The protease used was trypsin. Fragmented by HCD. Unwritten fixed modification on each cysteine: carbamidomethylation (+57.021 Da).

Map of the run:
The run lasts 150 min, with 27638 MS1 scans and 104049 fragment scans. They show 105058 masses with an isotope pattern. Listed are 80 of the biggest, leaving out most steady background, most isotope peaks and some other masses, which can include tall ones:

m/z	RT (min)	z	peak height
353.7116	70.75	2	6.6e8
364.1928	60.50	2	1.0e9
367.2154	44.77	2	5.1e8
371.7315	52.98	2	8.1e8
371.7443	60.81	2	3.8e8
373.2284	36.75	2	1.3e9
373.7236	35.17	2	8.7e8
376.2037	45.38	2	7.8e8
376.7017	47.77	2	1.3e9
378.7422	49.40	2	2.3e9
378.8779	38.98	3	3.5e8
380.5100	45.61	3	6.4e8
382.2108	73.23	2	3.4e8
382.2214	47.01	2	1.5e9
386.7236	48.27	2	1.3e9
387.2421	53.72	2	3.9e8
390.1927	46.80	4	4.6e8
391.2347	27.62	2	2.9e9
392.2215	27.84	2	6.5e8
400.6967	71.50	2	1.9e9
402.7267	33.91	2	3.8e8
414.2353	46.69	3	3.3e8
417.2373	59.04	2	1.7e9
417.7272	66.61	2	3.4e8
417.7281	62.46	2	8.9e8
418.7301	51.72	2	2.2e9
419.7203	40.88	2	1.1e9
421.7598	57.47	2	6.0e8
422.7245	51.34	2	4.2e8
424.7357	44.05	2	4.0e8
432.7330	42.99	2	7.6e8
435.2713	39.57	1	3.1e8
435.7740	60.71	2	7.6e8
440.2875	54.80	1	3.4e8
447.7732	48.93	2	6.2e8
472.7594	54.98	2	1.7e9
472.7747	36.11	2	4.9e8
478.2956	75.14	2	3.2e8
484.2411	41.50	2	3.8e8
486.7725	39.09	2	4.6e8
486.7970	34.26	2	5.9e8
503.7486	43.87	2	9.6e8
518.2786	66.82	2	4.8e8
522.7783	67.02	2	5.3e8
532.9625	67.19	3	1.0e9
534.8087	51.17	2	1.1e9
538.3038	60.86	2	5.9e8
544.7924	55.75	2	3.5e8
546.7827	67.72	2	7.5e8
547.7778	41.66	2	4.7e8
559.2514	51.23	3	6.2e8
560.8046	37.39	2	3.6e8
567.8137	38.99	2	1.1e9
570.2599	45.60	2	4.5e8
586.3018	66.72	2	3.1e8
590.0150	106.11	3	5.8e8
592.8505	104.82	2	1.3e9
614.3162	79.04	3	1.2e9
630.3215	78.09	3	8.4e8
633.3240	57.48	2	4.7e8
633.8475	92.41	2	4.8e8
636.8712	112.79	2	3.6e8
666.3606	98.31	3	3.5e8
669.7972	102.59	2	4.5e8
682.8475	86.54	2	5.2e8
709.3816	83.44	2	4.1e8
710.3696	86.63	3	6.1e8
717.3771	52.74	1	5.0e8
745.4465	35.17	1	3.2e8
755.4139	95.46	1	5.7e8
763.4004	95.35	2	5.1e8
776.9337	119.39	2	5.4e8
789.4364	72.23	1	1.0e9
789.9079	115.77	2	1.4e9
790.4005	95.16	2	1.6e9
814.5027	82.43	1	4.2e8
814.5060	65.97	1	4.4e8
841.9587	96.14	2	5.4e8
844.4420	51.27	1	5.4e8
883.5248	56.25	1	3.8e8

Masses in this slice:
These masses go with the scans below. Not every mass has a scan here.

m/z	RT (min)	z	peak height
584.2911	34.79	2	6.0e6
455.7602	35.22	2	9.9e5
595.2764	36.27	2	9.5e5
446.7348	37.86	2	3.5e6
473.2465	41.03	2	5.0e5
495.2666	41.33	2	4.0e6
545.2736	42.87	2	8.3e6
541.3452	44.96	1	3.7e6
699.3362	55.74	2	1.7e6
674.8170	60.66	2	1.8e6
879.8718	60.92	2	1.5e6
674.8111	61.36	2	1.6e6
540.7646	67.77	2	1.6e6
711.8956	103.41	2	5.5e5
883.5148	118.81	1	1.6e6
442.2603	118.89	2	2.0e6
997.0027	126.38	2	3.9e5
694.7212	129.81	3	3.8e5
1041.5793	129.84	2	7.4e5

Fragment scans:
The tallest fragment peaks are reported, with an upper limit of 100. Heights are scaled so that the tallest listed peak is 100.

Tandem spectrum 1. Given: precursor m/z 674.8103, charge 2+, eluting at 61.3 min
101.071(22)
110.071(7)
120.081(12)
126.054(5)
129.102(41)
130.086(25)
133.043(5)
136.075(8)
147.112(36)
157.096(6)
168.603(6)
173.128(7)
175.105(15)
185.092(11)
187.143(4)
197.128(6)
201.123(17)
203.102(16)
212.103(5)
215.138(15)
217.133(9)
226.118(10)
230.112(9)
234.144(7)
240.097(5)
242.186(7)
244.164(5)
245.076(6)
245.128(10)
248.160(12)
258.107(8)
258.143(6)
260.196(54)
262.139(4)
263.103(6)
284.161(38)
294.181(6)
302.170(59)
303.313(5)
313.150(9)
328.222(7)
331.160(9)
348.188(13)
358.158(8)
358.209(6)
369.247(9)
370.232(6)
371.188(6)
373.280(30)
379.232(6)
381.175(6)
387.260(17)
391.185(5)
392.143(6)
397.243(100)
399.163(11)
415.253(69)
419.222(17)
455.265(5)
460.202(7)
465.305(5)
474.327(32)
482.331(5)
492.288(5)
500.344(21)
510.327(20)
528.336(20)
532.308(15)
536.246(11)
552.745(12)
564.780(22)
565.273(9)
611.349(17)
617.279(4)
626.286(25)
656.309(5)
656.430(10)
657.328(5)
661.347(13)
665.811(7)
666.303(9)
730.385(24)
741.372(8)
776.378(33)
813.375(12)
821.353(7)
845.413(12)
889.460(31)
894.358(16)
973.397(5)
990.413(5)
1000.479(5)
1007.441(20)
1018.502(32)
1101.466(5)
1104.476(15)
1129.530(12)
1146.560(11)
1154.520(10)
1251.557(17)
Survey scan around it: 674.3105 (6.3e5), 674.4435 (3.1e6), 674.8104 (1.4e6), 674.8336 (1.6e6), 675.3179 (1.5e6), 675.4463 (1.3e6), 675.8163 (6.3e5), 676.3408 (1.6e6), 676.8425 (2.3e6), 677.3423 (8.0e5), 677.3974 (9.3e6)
Interpretation: PPFLNEDCQTK (very high)
Annotated peaks: [(101.071, "imm(Q)"), (120.081, "imm(F)"), (129.102, "y1-H2O"), (130.086, "y1-NH3"), (133.043, "imm(C(cam))"), (147.112, "y1"), (248.160, "y2"), (358.209, "y3-H2O"), (455.265, "b4"), (536.246, "y4"), (617.279, "y10-H2O^2+"), (626.286, "y10^2+"), (665.811, "precursor-H2O^2+"), (666.303, "precursor-NH3^2+"), (813.375, "b7"), (894.358, "y7"), (973.397, "b8"), (990.413, "y8-NH3"), (1007.441, "y8"), (1101.466, "b9"), (1154.520, "y9"), (1251.557, "y10")]

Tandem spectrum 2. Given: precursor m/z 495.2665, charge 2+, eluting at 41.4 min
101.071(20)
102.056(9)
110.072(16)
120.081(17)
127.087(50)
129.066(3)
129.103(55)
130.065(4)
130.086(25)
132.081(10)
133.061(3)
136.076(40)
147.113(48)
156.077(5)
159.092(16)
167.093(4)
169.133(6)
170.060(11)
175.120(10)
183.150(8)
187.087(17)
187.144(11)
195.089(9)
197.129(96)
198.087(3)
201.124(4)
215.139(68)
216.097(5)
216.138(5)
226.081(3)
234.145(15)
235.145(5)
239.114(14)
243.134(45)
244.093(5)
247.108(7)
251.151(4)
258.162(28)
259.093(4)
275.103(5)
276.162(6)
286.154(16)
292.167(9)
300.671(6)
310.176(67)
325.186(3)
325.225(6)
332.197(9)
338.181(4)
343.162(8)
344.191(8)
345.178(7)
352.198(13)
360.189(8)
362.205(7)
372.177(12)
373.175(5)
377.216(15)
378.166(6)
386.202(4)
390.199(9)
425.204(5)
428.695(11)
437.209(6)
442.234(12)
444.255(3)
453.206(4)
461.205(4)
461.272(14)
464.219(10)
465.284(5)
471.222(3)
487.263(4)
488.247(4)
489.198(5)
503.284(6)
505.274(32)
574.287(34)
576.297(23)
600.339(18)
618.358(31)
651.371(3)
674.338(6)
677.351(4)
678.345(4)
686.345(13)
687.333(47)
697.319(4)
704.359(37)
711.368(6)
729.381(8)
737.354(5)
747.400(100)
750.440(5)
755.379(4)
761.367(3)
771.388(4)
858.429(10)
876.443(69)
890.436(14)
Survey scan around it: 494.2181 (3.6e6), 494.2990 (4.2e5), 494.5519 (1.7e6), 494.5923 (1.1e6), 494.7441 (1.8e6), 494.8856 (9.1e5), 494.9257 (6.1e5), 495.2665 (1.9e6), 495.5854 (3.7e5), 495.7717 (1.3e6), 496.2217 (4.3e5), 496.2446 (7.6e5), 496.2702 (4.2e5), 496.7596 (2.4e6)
Interpretation: IEEIQTTR (very high)
Annotated peaks: [(101.071, "imm(Q)"), (102.056, "imm(E)"), (175.120, "y1"), (215.139, "a2"), (243.134, "b2"), (360.189, "y3-NH3"), (372.177, "b3"), (377.216, "y3"), (487.263, "y4-H2O"), (488.247, "y4-NH3"), (505.274, "y4"), (618.358, "y5"), (747.400, "y6"), (858.429, "y7-H2O"), (876.443, "y7")]

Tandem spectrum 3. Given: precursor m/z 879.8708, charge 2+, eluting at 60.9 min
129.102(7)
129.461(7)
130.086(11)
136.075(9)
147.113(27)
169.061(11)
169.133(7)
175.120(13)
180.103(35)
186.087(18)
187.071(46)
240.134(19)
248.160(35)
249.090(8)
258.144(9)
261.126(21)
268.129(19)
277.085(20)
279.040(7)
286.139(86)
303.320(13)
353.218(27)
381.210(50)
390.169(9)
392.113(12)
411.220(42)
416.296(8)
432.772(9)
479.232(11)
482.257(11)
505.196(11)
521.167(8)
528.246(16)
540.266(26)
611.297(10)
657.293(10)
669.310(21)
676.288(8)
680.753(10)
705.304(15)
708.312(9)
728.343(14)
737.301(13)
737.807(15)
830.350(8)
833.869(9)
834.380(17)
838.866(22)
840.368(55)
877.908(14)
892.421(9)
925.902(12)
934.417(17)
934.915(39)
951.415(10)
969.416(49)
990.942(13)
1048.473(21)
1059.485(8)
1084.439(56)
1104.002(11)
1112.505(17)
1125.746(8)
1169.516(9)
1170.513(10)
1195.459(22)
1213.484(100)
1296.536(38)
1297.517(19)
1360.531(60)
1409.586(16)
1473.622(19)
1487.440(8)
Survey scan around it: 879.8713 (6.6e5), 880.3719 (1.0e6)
Interpretation: EGVLM[+15.9949]EDEGNEEYTK (very high)
Annotated peaks: [(129.102, "y1-H2O"), (130.086, "y1-NH3"), (136.075, "imm(Y)"), (147.113, "y1"), (169.061, "b2-H2O"), (187.071, "b2"), (248.160, "y2"), (249.090, "int(M[+15.9949]E-CO)"), (258.144, "a3"), (261.126, "int(LM[+15.9949])"), (268.129, "b3-H2O"), (277.085, "int(M[+15.9949]E)"), (286.139, "b3"), (381.210, "b4-H2O"), (390.169, "int(LM[+15.9949]E)"), (392.113, "int(M[+15.9949]ED)"), (411.220, "y3"), (482.257, "b5-CH4SO"), (505.196, "int(LM[+15.9949]ED)"), (528.246, "b5-H2O"), (540.266, "y4"), (657.293, "b6-H2O"), (669.310, "y5"), (680.753, "y11^2+"), (705.304, "y12-CH4SO^2+"), (737.301, "y12^2+"), (737.807, "y12^2+ iso1"), (840.368, "y7"), (951.415, "y8-H2O"), (969.416, "y8"), (1084.439, "y9"), (1195.459, "y10-H2O"), (1213.484, "y10"), (1360.531, "y11"), (1473.622, "y12")]

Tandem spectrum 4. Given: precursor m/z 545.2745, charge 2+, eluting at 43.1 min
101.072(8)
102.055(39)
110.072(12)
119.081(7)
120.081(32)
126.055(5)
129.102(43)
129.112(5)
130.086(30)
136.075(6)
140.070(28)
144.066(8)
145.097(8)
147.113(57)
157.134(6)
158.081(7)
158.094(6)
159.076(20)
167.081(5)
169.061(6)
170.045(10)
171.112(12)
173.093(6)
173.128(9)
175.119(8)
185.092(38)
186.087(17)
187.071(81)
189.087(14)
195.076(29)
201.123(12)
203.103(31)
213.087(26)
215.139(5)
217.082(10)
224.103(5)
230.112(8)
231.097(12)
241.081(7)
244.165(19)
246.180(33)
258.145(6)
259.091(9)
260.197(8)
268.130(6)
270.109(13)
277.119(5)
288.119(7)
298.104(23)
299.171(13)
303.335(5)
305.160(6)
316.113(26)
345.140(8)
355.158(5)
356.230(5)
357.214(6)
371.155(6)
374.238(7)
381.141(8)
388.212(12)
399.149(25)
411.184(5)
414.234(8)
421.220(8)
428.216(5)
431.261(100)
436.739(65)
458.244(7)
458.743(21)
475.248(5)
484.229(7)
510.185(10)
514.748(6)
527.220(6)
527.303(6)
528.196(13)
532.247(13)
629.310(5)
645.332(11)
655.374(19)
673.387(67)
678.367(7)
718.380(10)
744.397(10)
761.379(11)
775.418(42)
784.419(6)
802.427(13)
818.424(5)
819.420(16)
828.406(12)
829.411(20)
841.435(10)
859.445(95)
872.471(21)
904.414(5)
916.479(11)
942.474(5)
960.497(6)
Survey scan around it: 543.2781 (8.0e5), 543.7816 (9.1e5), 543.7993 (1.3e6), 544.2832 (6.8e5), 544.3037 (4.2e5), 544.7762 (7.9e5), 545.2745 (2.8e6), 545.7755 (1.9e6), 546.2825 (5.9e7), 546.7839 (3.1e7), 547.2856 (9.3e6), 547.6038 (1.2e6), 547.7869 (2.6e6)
Interpretation: ETGEELGQVK (very high)
Annotated peaks: [(101.072, "imm(Q)"), (102.055, "a1"), (129.102, "y1-H2O"), (130.086, "y1-NH3"), (147.113, "y1"), (203.103, "a2"), (213.087, "b2-H2O"), (231.097, "b2"), (246.180, "y2"), (270.109, "b3-H2O"), (288.119, "b3"), (298.104, "int(GEE-H2O)"), (299.171, "int(LGQ)"), (316.113, "int(GEE)"), (356.230, "y3-H2O"), (357.214, "y3-NH3"), (374.238, "y3"), (399.149, "b4-H2O"), (414.234, "y4-NH3"), (421.220, "y8-H2O^2+"), (428.216, "int(ELGQ)"), (431.261, "y4"), (528.196, "b5-H2O"), (655.374, "y6-H2O"), (673.387, "y6"), (784.419, "y7-H2O"), (802.427, "y7"), (841.435, "y8-H2O"), (859.445, "y8"), (960.497, "y9")]

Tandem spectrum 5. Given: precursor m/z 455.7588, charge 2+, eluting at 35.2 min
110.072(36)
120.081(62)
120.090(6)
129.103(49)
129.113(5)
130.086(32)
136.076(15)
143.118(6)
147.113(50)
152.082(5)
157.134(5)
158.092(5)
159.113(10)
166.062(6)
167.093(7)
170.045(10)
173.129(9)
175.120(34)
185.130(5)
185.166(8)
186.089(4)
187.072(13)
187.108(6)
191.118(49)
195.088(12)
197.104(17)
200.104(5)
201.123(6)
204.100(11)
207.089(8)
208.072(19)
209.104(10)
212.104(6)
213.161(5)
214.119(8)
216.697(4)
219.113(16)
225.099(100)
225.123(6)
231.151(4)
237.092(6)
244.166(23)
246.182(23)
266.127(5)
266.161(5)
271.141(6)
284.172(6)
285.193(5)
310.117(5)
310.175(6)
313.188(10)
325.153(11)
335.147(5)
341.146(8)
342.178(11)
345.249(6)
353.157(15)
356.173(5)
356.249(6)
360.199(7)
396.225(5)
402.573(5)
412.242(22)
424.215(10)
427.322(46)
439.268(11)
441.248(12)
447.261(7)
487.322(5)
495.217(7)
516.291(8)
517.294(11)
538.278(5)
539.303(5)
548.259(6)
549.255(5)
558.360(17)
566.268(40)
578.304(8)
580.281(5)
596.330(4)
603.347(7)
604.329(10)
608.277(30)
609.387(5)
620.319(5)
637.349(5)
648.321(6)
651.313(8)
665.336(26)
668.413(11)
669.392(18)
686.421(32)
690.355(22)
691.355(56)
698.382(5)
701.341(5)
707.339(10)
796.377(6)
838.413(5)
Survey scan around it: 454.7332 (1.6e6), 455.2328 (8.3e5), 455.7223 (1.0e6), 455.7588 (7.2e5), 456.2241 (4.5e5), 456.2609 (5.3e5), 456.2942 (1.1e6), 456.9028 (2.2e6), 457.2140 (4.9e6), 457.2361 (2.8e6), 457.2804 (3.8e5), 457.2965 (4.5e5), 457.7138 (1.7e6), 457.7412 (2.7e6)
Interpretation: SHQAAAVVK (very high)
Annotated peaks: [(110.072, "imm(H)"), (129.103, "y1-H2O"), (130.086, "y1-NH3"), (147.113, "y1"), (197.104, "a2"), (207.089, "b2-H2O"), (214.119, "int(AAA)"), (225.099, "b2"), (244.166, "y5^2+"), (246.182, "y2"), (271.141, "int(QAA)"), (313.188, "int(AAAV)"), (335.147, "b3-H2O"), (342.178, "int(QAAA)"), (345.249, "y3"), (353.157, "b3"), (412.242, "y8^2+"), (487.322, "y5"), (548.259, "b6-H2O"), (558.360, "y6"), (566.268, "b6"), (665.336, "b7"), (669.392, "y7-NH3"), (686.421, "y7")]

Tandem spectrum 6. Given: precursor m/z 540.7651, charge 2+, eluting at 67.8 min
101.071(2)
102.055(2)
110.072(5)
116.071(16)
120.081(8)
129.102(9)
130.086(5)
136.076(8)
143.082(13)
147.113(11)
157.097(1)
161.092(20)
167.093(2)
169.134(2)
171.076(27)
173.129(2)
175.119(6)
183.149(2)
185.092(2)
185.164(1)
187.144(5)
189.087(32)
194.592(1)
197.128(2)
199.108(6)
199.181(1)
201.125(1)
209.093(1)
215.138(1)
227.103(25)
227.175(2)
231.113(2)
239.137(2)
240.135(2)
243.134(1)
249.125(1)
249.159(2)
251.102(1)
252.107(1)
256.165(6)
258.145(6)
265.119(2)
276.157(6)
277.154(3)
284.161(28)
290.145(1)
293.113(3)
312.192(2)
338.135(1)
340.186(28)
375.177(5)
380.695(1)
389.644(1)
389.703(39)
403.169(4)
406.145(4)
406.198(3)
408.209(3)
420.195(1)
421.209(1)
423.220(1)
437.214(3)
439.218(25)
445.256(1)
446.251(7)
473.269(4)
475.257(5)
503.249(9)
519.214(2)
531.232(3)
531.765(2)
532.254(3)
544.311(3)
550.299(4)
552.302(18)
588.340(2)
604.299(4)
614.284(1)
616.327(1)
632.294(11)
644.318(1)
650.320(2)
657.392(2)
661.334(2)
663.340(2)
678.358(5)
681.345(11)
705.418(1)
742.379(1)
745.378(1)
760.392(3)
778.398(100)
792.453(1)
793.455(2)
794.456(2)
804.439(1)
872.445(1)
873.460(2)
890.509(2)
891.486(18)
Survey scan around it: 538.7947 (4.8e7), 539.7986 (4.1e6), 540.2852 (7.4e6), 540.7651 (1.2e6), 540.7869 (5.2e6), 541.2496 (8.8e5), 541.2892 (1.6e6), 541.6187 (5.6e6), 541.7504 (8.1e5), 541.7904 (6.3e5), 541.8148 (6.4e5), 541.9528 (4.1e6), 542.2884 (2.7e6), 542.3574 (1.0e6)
Interpretation: [-17.0265]-QPGHQLFDR (high)
Annotated peaks: [(101.071, "imm(Q)"), (110.072, "imm(H)"), (120.081, "imm(F)"), (175.119, "y1"), (209.093, "b2"), (290.145, "y2"), (375.177, "a4"), (403.169, "b4"), (408.209, "y6^2+"), (420.195, "y3-NH3"), (437.214, "y3"), (531.232, "b5"), (531.765, "precursor-H2O^2+"), (532.254, "precursor-NH3^2+"), (550.299, "y4"), (644.318, "b6"), (661.334, "y5-NH3"), (678.358, "y5"), (872.445, "y7")]

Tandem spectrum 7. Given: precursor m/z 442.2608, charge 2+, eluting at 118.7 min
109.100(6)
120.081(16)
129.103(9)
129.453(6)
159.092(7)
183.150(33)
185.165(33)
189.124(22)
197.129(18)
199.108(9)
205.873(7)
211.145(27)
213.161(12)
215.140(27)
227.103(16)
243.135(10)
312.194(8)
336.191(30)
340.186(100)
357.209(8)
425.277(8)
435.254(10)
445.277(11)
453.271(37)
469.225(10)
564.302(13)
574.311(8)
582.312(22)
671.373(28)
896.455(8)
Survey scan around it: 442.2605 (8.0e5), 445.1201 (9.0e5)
Interpretation: ELPIEIVA (high)
Annotated peaks: [(183.150, "int(LP-CO)"), (185.165, "int(IV-CO)"), (189.124, "y2"), (211.145, "int(LP)"), (213.161, "int(IV)"), (215.140, "a2"), (243.135, "b2"), (312.194, "a3"), (340.186, "b3"), (425.277, "a4"), (435.254, "b4-H2O"), (453.271, "b4"), (564.302, "b5-H2O"), (582.312, "b5")]

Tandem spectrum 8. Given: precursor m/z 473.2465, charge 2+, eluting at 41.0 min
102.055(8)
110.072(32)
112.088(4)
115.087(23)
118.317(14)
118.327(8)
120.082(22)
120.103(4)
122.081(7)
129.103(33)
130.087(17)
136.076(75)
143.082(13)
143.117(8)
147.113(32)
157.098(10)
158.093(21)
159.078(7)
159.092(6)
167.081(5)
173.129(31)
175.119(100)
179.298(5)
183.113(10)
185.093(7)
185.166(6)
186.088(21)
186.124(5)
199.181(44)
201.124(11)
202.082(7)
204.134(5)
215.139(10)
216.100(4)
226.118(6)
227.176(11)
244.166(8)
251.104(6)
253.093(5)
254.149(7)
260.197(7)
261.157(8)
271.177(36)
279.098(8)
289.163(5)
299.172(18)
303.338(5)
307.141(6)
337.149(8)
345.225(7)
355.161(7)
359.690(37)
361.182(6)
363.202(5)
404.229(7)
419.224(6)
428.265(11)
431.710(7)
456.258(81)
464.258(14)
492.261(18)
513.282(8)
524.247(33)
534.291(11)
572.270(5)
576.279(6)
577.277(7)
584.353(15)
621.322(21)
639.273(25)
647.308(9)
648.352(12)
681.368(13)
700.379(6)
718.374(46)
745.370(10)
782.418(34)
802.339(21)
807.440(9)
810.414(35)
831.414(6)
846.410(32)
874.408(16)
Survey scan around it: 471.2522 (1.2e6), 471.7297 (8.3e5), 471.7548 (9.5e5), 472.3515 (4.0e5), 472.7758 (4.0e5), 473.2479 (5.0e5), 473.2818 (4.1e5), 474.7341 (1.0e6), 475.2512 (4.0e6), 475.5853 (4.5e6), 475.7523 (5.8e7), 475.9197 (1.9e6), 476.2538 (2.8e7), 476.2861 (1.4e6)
Interpretation: no reliable match

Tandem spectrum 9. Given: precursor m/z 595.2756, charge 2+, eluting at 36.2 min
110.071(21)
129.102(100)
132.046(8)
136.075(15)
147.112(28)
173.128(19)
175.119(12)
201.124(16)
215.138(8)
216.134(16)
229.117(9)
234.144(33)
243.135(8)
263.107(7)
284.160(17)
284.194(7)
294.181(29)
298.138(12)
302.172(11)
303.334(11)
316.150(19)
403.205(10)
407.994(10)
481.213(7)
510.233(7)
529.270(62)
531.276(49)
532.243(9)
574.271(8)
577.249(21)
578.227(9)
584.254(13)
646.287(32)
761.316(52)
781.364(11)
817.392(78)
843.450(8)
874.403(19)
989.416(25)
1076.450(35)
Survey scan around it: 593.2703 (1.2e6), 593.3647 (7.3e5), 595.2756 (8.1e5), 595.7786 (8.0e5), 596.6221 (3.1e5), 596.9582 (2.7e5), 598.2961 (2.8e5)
Interpretation: LSDLDNENNR (very high)
Annotated peaks: [(173.128, "a2"), (175.119, "y1"), (201.124, "b2"), (298.138, "b3-H2O"), (316.150, "b3"), (403.205, "y3"), (532.243, "y4"), (646.287, "y5"), (761.316, "y6"), (874.403, "y7"), (989.416, "y8"), (1076.450, "y9")]

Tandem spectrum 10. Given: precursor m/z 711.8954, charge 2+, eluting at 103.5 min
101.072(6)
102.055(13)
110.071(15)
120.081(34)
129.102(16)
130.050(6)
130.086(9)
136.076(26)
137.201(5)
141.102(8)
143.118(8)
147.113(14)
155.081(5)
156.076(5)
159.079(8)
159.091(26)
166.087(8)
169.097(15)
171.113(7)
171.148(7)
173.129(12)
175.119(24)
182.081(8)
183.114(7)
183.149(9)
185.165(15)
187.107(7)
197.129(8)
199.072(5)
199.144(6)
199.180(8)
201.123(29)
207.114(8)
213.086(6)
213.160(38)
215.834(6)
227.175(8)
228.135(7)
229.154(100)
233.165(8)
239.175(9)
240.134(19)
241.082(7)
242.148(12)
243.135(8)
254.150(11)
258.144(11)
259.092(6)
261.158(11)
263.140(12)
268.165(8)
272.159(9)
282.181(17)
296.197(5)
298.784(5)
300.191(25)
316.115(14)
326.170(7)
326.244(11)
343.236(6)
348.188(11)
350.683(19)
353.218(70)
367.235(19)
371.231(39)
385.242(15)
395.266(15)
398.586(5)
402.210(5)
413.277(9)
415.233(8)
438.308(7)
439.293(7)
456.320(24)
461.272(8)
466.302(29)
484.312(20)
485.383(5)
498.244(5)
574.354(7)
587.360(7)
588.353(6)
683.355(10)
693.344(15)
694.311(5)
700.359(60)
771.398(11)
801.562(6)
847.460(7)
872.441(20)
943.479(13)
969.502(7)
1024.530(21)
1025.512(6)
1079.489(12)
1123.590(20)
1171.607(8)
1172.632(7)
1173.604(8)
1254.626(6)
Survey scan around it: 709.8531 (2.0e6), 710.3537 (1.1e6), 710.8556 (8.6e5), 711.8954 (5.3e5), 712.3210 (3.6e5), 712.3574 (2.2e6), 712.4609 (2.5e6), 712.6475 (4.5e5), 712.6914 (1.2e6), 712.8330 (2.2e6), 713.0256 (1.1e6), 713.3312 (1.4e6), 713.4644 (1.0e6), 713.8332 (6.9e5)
Interpretation: LSVVDTYAILSNK (very high)
Annotated peaks: [(129.102, "y1-H2O"), (130.086, "y1-NH3"), (136.076, "imm(Y)"), (147.113, "y1"), (173.129, "a2"), (183.114, "b2-H2O"), (201.123, "b2"), (261.158, "y2"), (282.181, "b3-H2O"), (300.191, "b3"), (348.188, "y3"), (461.272, "y4"), (574.354, "y5"), (1024.530, "y9"), (1123.590, "y10")]

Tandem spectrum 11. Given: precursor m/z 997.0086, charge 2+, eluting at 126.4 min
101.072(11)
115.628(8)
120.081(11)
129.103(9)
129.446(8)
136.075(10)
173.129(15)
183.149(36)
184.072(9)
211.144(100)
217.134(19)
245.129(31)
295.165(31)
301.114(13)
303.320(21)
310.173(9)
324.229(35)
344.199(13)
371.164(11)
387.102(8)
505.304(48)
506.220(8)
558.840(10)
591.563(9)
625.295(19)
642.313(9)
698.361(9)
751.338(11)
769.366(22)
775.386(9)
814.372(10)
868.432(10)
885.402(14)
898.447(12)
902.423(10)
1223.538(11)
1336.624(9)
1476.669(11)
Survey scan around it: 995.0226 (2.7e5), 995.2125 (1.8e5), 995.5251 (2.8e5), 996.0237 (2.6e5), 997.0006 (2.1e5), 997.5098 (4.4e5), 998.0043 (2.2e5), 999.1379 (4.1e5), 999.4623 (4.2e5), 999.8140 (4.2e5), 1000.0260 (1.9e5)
Interpretation: MIVRYGDLFPCALYFK (low)
Annotated peaks: [(120.081, "imm(F)"), (129.103, "y1-H2O"), (136.075, "imm(Y)"), (217.134, "a2"), (245.129, "b2"), (344.199, "b3"), (898.447, "y7"), (1476.669, "y12-NH3")]

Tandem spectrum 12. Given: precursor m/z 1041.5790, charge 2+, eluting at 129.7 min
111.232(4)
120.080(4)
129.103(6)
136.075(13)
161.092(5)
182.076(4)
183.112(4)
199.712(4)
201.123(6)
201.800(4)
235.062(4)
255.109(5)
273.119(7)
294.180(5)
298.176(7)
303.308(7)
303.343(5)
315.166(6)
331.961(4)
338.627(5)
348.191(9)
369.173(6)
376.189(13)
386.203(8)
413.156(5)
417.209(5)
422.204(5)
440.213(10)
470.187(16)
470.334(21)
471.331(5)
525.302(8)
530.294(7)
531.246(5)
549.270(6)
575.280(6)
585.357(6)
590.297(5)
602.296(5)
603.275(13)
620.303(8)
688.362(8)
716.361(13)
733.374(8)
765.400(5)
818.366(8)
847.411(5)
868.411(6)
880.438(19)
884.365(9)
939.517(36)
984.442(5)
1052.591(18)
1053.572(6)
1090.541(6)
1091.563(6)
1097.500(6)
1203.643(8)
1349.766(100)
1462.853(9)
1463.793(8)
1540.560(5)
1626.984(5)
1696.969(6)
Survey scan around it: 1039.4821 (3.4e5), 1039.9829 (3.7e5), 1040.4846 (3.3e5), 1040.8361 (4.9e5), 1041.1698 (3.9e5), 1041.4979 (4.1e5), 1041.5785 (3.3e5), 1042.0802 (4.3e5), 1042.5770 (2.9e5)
Interpretation: ANSLAYLPSILPEQDPLLK (high)
Annotated peaks: [(129.103, "y1-H2O"), (136.075, "imm(Y)"), (183.112, "int(SL-H2O)"), (201.123, "int(SL)"), (255.109, "b3-H2O"), (273.119, "b3"), (298.176, "int(LPS)"), (315.166, "int(NSL)"), (348.191, "int(LAY)"), (369.173, "b4-NH3"), (386.203, "b4"), (440.213, "b5-NH3"), (470.187, "int(PEQD)"), (470.334, "y4"), (585.357, "y5"), (602.296, "b6-H2O"), (603.275, "b6-NH3"), (620.303, "b6"), (716.361, "b7-NH3"), (939.517, "y8"), (1052.591, "y9"), (1349.766, "y12"), (1462.853, "y13"), (1696.969, "y15")]

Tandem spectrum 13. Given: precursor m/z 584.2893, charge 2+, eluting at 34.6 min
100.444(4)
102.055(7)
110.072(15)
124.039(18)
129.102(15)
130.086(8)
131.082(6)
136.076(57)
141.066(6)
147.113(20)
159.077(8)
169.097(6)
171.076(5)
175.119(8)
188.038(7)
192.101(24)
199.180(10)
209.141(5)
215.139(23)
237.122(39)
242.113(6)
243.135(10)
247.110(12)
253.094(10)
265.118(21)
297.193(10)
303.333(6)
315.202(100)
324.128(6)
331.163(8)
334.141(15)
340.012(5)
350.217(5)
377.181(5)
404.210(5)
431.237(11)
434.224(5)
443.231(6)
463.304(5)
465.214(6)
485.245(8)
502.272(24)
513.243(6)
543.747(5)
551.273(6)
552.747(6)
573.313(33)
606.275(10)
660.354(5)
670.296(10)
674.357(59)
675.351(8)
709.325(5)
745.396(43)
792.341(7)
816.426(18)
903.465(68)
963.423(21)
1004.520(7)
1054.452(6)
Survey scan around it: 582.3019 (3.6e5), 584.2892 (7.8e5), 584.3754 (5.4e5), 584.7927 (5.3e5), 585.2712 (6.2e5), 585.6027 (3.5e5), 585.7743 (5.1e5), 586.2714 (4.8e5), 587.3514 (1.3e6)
Interpretation: YTSAATAAAANR (very high)
Annotated peaks: [(131.082, "int(SA-CO)"), (136.076, "imm(Y)"), (141.066, "int(SA-H2O)"), (159.077, "int(SA)"), (175.119, "y1"), (237.122, "a2"), (247.110, "b2-H2O"), (265.118, "b2"), (331.163, "int(TSAA)"), (334.141, "b3-H2O"), (431.237, "y4"), (443.231, "y10-H2O^2+"), (485.245, "y5-NH3"), (502.272, "y5"), (573.313, "y6"), (674.357, "y7"), (745.396, "y8"), (816.426, "y9"), (903.465, "y10"), (1004.520, "y11")]

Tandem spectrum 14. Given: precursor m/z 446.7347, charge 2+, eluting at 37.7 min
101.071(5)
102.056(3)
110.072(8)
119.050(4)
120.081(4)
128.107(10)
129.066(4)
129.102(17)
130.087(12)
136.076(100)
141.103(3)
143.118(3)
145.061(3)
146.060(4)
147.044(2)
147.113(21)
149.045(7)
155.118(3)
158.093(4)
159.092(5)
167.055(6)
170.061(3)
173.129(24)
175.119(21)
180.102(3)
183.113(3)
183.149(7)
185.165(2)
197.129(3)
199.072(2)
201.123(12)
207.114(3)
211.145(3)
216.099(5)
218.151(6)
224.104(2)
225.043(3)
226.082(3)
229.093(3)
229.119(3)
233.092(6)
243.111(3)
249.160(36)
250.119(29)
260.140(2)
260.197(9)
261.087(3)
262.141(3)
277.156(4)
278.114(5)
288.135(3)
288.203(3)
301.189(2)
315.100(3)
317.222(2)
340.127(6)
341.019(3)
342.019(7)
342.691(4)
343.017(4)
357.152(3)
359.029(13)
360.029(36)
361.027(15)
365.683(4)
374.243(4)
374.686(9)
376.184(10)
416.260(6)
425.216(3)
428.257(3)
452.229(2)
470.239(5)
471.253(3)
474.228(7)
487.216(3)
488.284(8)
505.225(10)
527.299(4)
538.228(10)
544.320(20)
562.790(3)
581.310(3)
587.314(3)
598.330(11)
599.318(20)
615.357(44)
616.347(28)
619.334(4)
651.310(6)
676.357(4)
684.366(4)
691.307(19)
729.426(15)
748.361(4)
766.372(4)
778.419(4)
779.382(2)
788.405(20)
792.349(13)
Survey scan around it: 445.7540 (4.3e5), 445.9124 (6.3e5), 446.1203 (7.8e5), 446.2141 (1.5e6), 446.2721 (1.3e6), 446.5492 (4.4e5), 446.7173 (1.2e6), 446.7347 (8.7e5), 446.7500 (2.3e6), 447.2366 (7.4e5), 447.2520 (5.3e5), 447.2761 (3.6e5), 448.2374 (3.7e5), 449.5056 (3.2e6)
Interpretation: NYAQQLR (very high)
Annotated peaks: [(101.071, "imm(Q)"), (136.076, "imm(Y)"), (158.093, "y1-NH3"), (175.119, "y1"), (250.119, "a2"), (261.087, "b2-NH3"), (278.114, "b2"), (288.203, "y2"), (416.260, "y3"), (527.299, "y4-NH3"), (544.320, "y4"), (598.330, "y5-NH3"), (615.357, "y5"), (778.419, "y6")]
Looks chimeric with: VTWENDK [z=2] - y1 147.113, b2 201.123, y2 262.141, y3 376.184, y4 505.225, y5 691.307, y6 792.349

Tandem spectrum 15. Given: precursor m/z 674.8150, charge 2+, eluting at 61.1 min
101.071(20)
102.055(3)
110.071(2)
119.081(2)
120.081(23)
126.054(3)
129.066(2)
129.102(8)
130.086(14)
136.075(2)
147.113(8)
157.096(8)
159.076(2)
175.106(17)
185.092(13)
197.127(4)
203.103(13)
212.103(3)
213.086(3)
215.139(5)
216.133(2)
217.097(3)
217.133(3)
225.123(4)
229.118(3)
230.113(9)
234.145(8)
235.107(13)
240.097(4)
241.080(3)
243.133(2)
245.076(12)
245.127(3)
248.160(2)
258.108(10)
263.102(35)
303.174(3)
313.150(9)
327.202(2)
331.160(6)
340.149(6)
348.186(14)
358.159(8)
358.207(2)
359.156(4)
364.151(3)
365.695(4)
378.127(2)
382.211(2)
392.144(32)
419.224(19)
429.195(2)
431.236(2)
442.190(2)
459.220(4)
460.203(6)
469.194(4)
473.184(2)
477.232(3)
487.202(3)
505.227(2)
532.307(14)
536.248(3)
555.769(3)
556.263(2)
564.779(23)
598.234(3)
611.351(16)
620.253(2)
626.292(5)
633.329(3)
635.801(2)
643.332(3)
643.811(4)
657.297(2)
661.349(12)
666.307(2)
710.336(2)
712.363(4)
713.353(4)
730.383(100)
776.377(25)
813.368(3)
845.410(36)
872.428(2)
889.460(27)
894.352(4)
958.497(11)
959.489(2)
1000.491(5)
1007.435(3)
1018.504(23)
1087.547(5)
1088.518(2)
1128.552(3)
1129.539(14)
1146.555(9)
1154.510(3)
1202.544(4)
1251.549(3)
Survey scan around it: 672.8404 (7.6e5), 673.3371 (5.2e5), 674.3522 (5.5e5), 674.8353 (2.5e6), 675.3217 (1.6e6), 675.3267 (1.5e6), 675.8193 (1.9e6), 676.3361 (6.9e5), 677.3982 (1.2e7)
Same precursor as scan 1 and at about the same time. The peaks in common include scan 1's y1, y2, y4, y7, y8, y9, y10 and y10^2+.
Interpretation: PPFLNEDCQTK (high)
Annotated peaks: [(101.071, "imm(Q)"), (102.055, "imm(E)"), (120.081, "imm(F)"), (129.102, "y1-H2O"), (130.086, "y1-NH3"), (147.113, "y1"), (248.160, "y2"), (358.207, "y3-H2O"), (536.248, "y4"), (626.292, "y10^2+"), (666.307, "precursor-NH3^2+"), (813.368, "b7"), (894.352, "y7"), (1007.435, "y8"), (1154.510, "y9"), (1251.549, "y10")]

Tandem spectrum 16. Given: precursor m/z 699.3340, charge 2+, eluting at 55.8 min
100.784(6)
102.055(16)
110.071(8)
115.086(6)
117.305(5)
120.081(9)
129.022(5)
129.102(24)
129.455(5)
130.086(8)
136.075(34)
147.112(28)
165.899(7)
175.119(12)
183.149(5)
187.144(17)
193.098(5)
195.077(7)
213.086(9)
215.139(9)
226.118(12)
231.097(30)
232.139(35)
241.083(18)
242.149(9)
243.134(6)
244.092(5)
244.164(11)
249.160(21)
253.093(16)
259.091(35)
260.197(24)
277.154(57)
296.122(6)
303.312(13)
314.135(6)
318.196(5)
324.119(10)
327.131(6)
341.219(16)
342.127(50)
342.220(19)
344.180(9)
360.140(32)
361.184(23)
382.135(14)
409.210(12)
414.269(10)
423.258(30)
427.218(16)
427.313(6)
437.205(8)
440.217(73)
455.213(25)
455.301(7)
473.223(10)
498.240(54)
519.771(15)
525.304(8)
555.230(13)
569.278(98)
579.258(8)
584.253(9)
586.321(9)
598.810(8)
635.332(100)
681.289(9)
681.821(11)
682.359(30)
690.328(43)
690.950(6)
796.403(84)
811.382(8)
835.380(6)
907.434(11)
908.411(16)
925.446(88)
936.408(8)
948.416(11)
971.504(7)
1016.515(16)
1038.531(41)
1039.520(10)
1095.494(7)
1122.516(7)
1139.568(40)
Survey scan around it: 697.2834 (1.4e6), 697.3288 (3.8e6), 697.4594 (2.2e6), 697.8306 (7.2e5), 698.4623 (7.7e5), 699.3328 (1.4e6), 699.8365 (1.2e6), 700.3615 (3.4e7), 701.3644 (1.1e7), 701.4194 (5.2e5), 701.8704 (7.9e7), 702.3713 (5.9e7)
Interpretation: EETLENIAHEGR (very high)
Annotated peaks: [(102.055, "a1"), (110.071, "imm(H)"), (175.119, "y1"), (187.144, "int(TL-CO)"), (215.139, "int(TL)"), (231.097, "a2"), (232.139, "y2"), (241.083, "b2-H2O"), (243.134, "int(LE)"), (244.092, "int(EN)"), (259.091, "b2"), (342.127, "b3-H2O"), (344.180, "int(ETL)"), (360.140, "b3"), (361.184, "y3"), (455.213, "b4-H2O"), (473.223, "b4"), (498.240, "y4"), (519.771, "y9^2+"), (569.278, "y5"), (584.253, "b5-H2O"), (682.359, "y6"), (690.328, "precursor-H2O^2+"), (796.403, "y7"), (811.382, "b7-H2O"), (907.434, "y8-H2O"), (908.411, "y8-NH3"), (925.446, "y8"), (1038.531, "y9"), (1139.568, "y10")]

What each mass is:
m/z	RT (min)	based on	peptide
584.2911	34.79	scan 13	YTSAATAAAANR
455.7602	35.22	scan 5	SHQAAAVVK
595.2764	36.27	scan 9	LSDLDNENNR
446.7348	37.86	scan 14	NYAQQLR
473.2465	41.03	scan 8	not assigned
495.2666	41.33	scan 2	IEEIQTTR
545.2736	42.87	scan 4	ETGEELGQVK
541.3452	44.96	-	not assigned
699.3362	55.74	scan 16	EETLENIAHEGR
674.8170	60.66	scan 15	PPFLNEDCQTK
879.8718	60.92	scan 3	EGVLM[+15.9949]EDEGNEEYTK
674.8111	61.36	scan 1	PPFLNEDCQTK
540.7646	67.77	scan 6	[-17.0265]-QPGHQLFDR
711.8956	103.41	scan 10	LSVVDTYAILSNK
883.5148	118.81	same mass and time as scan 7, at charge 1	ELPIEIVA
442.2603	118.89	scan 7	ELPIEIVA
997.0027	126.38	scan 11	MIVRYGDLFPCALYFK (uncertain)
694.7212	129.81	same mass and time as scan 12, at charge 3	ANSLAYLPSILPEQDPLLK
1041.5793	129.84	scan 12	ANSLAYLPSILPEQDPLLK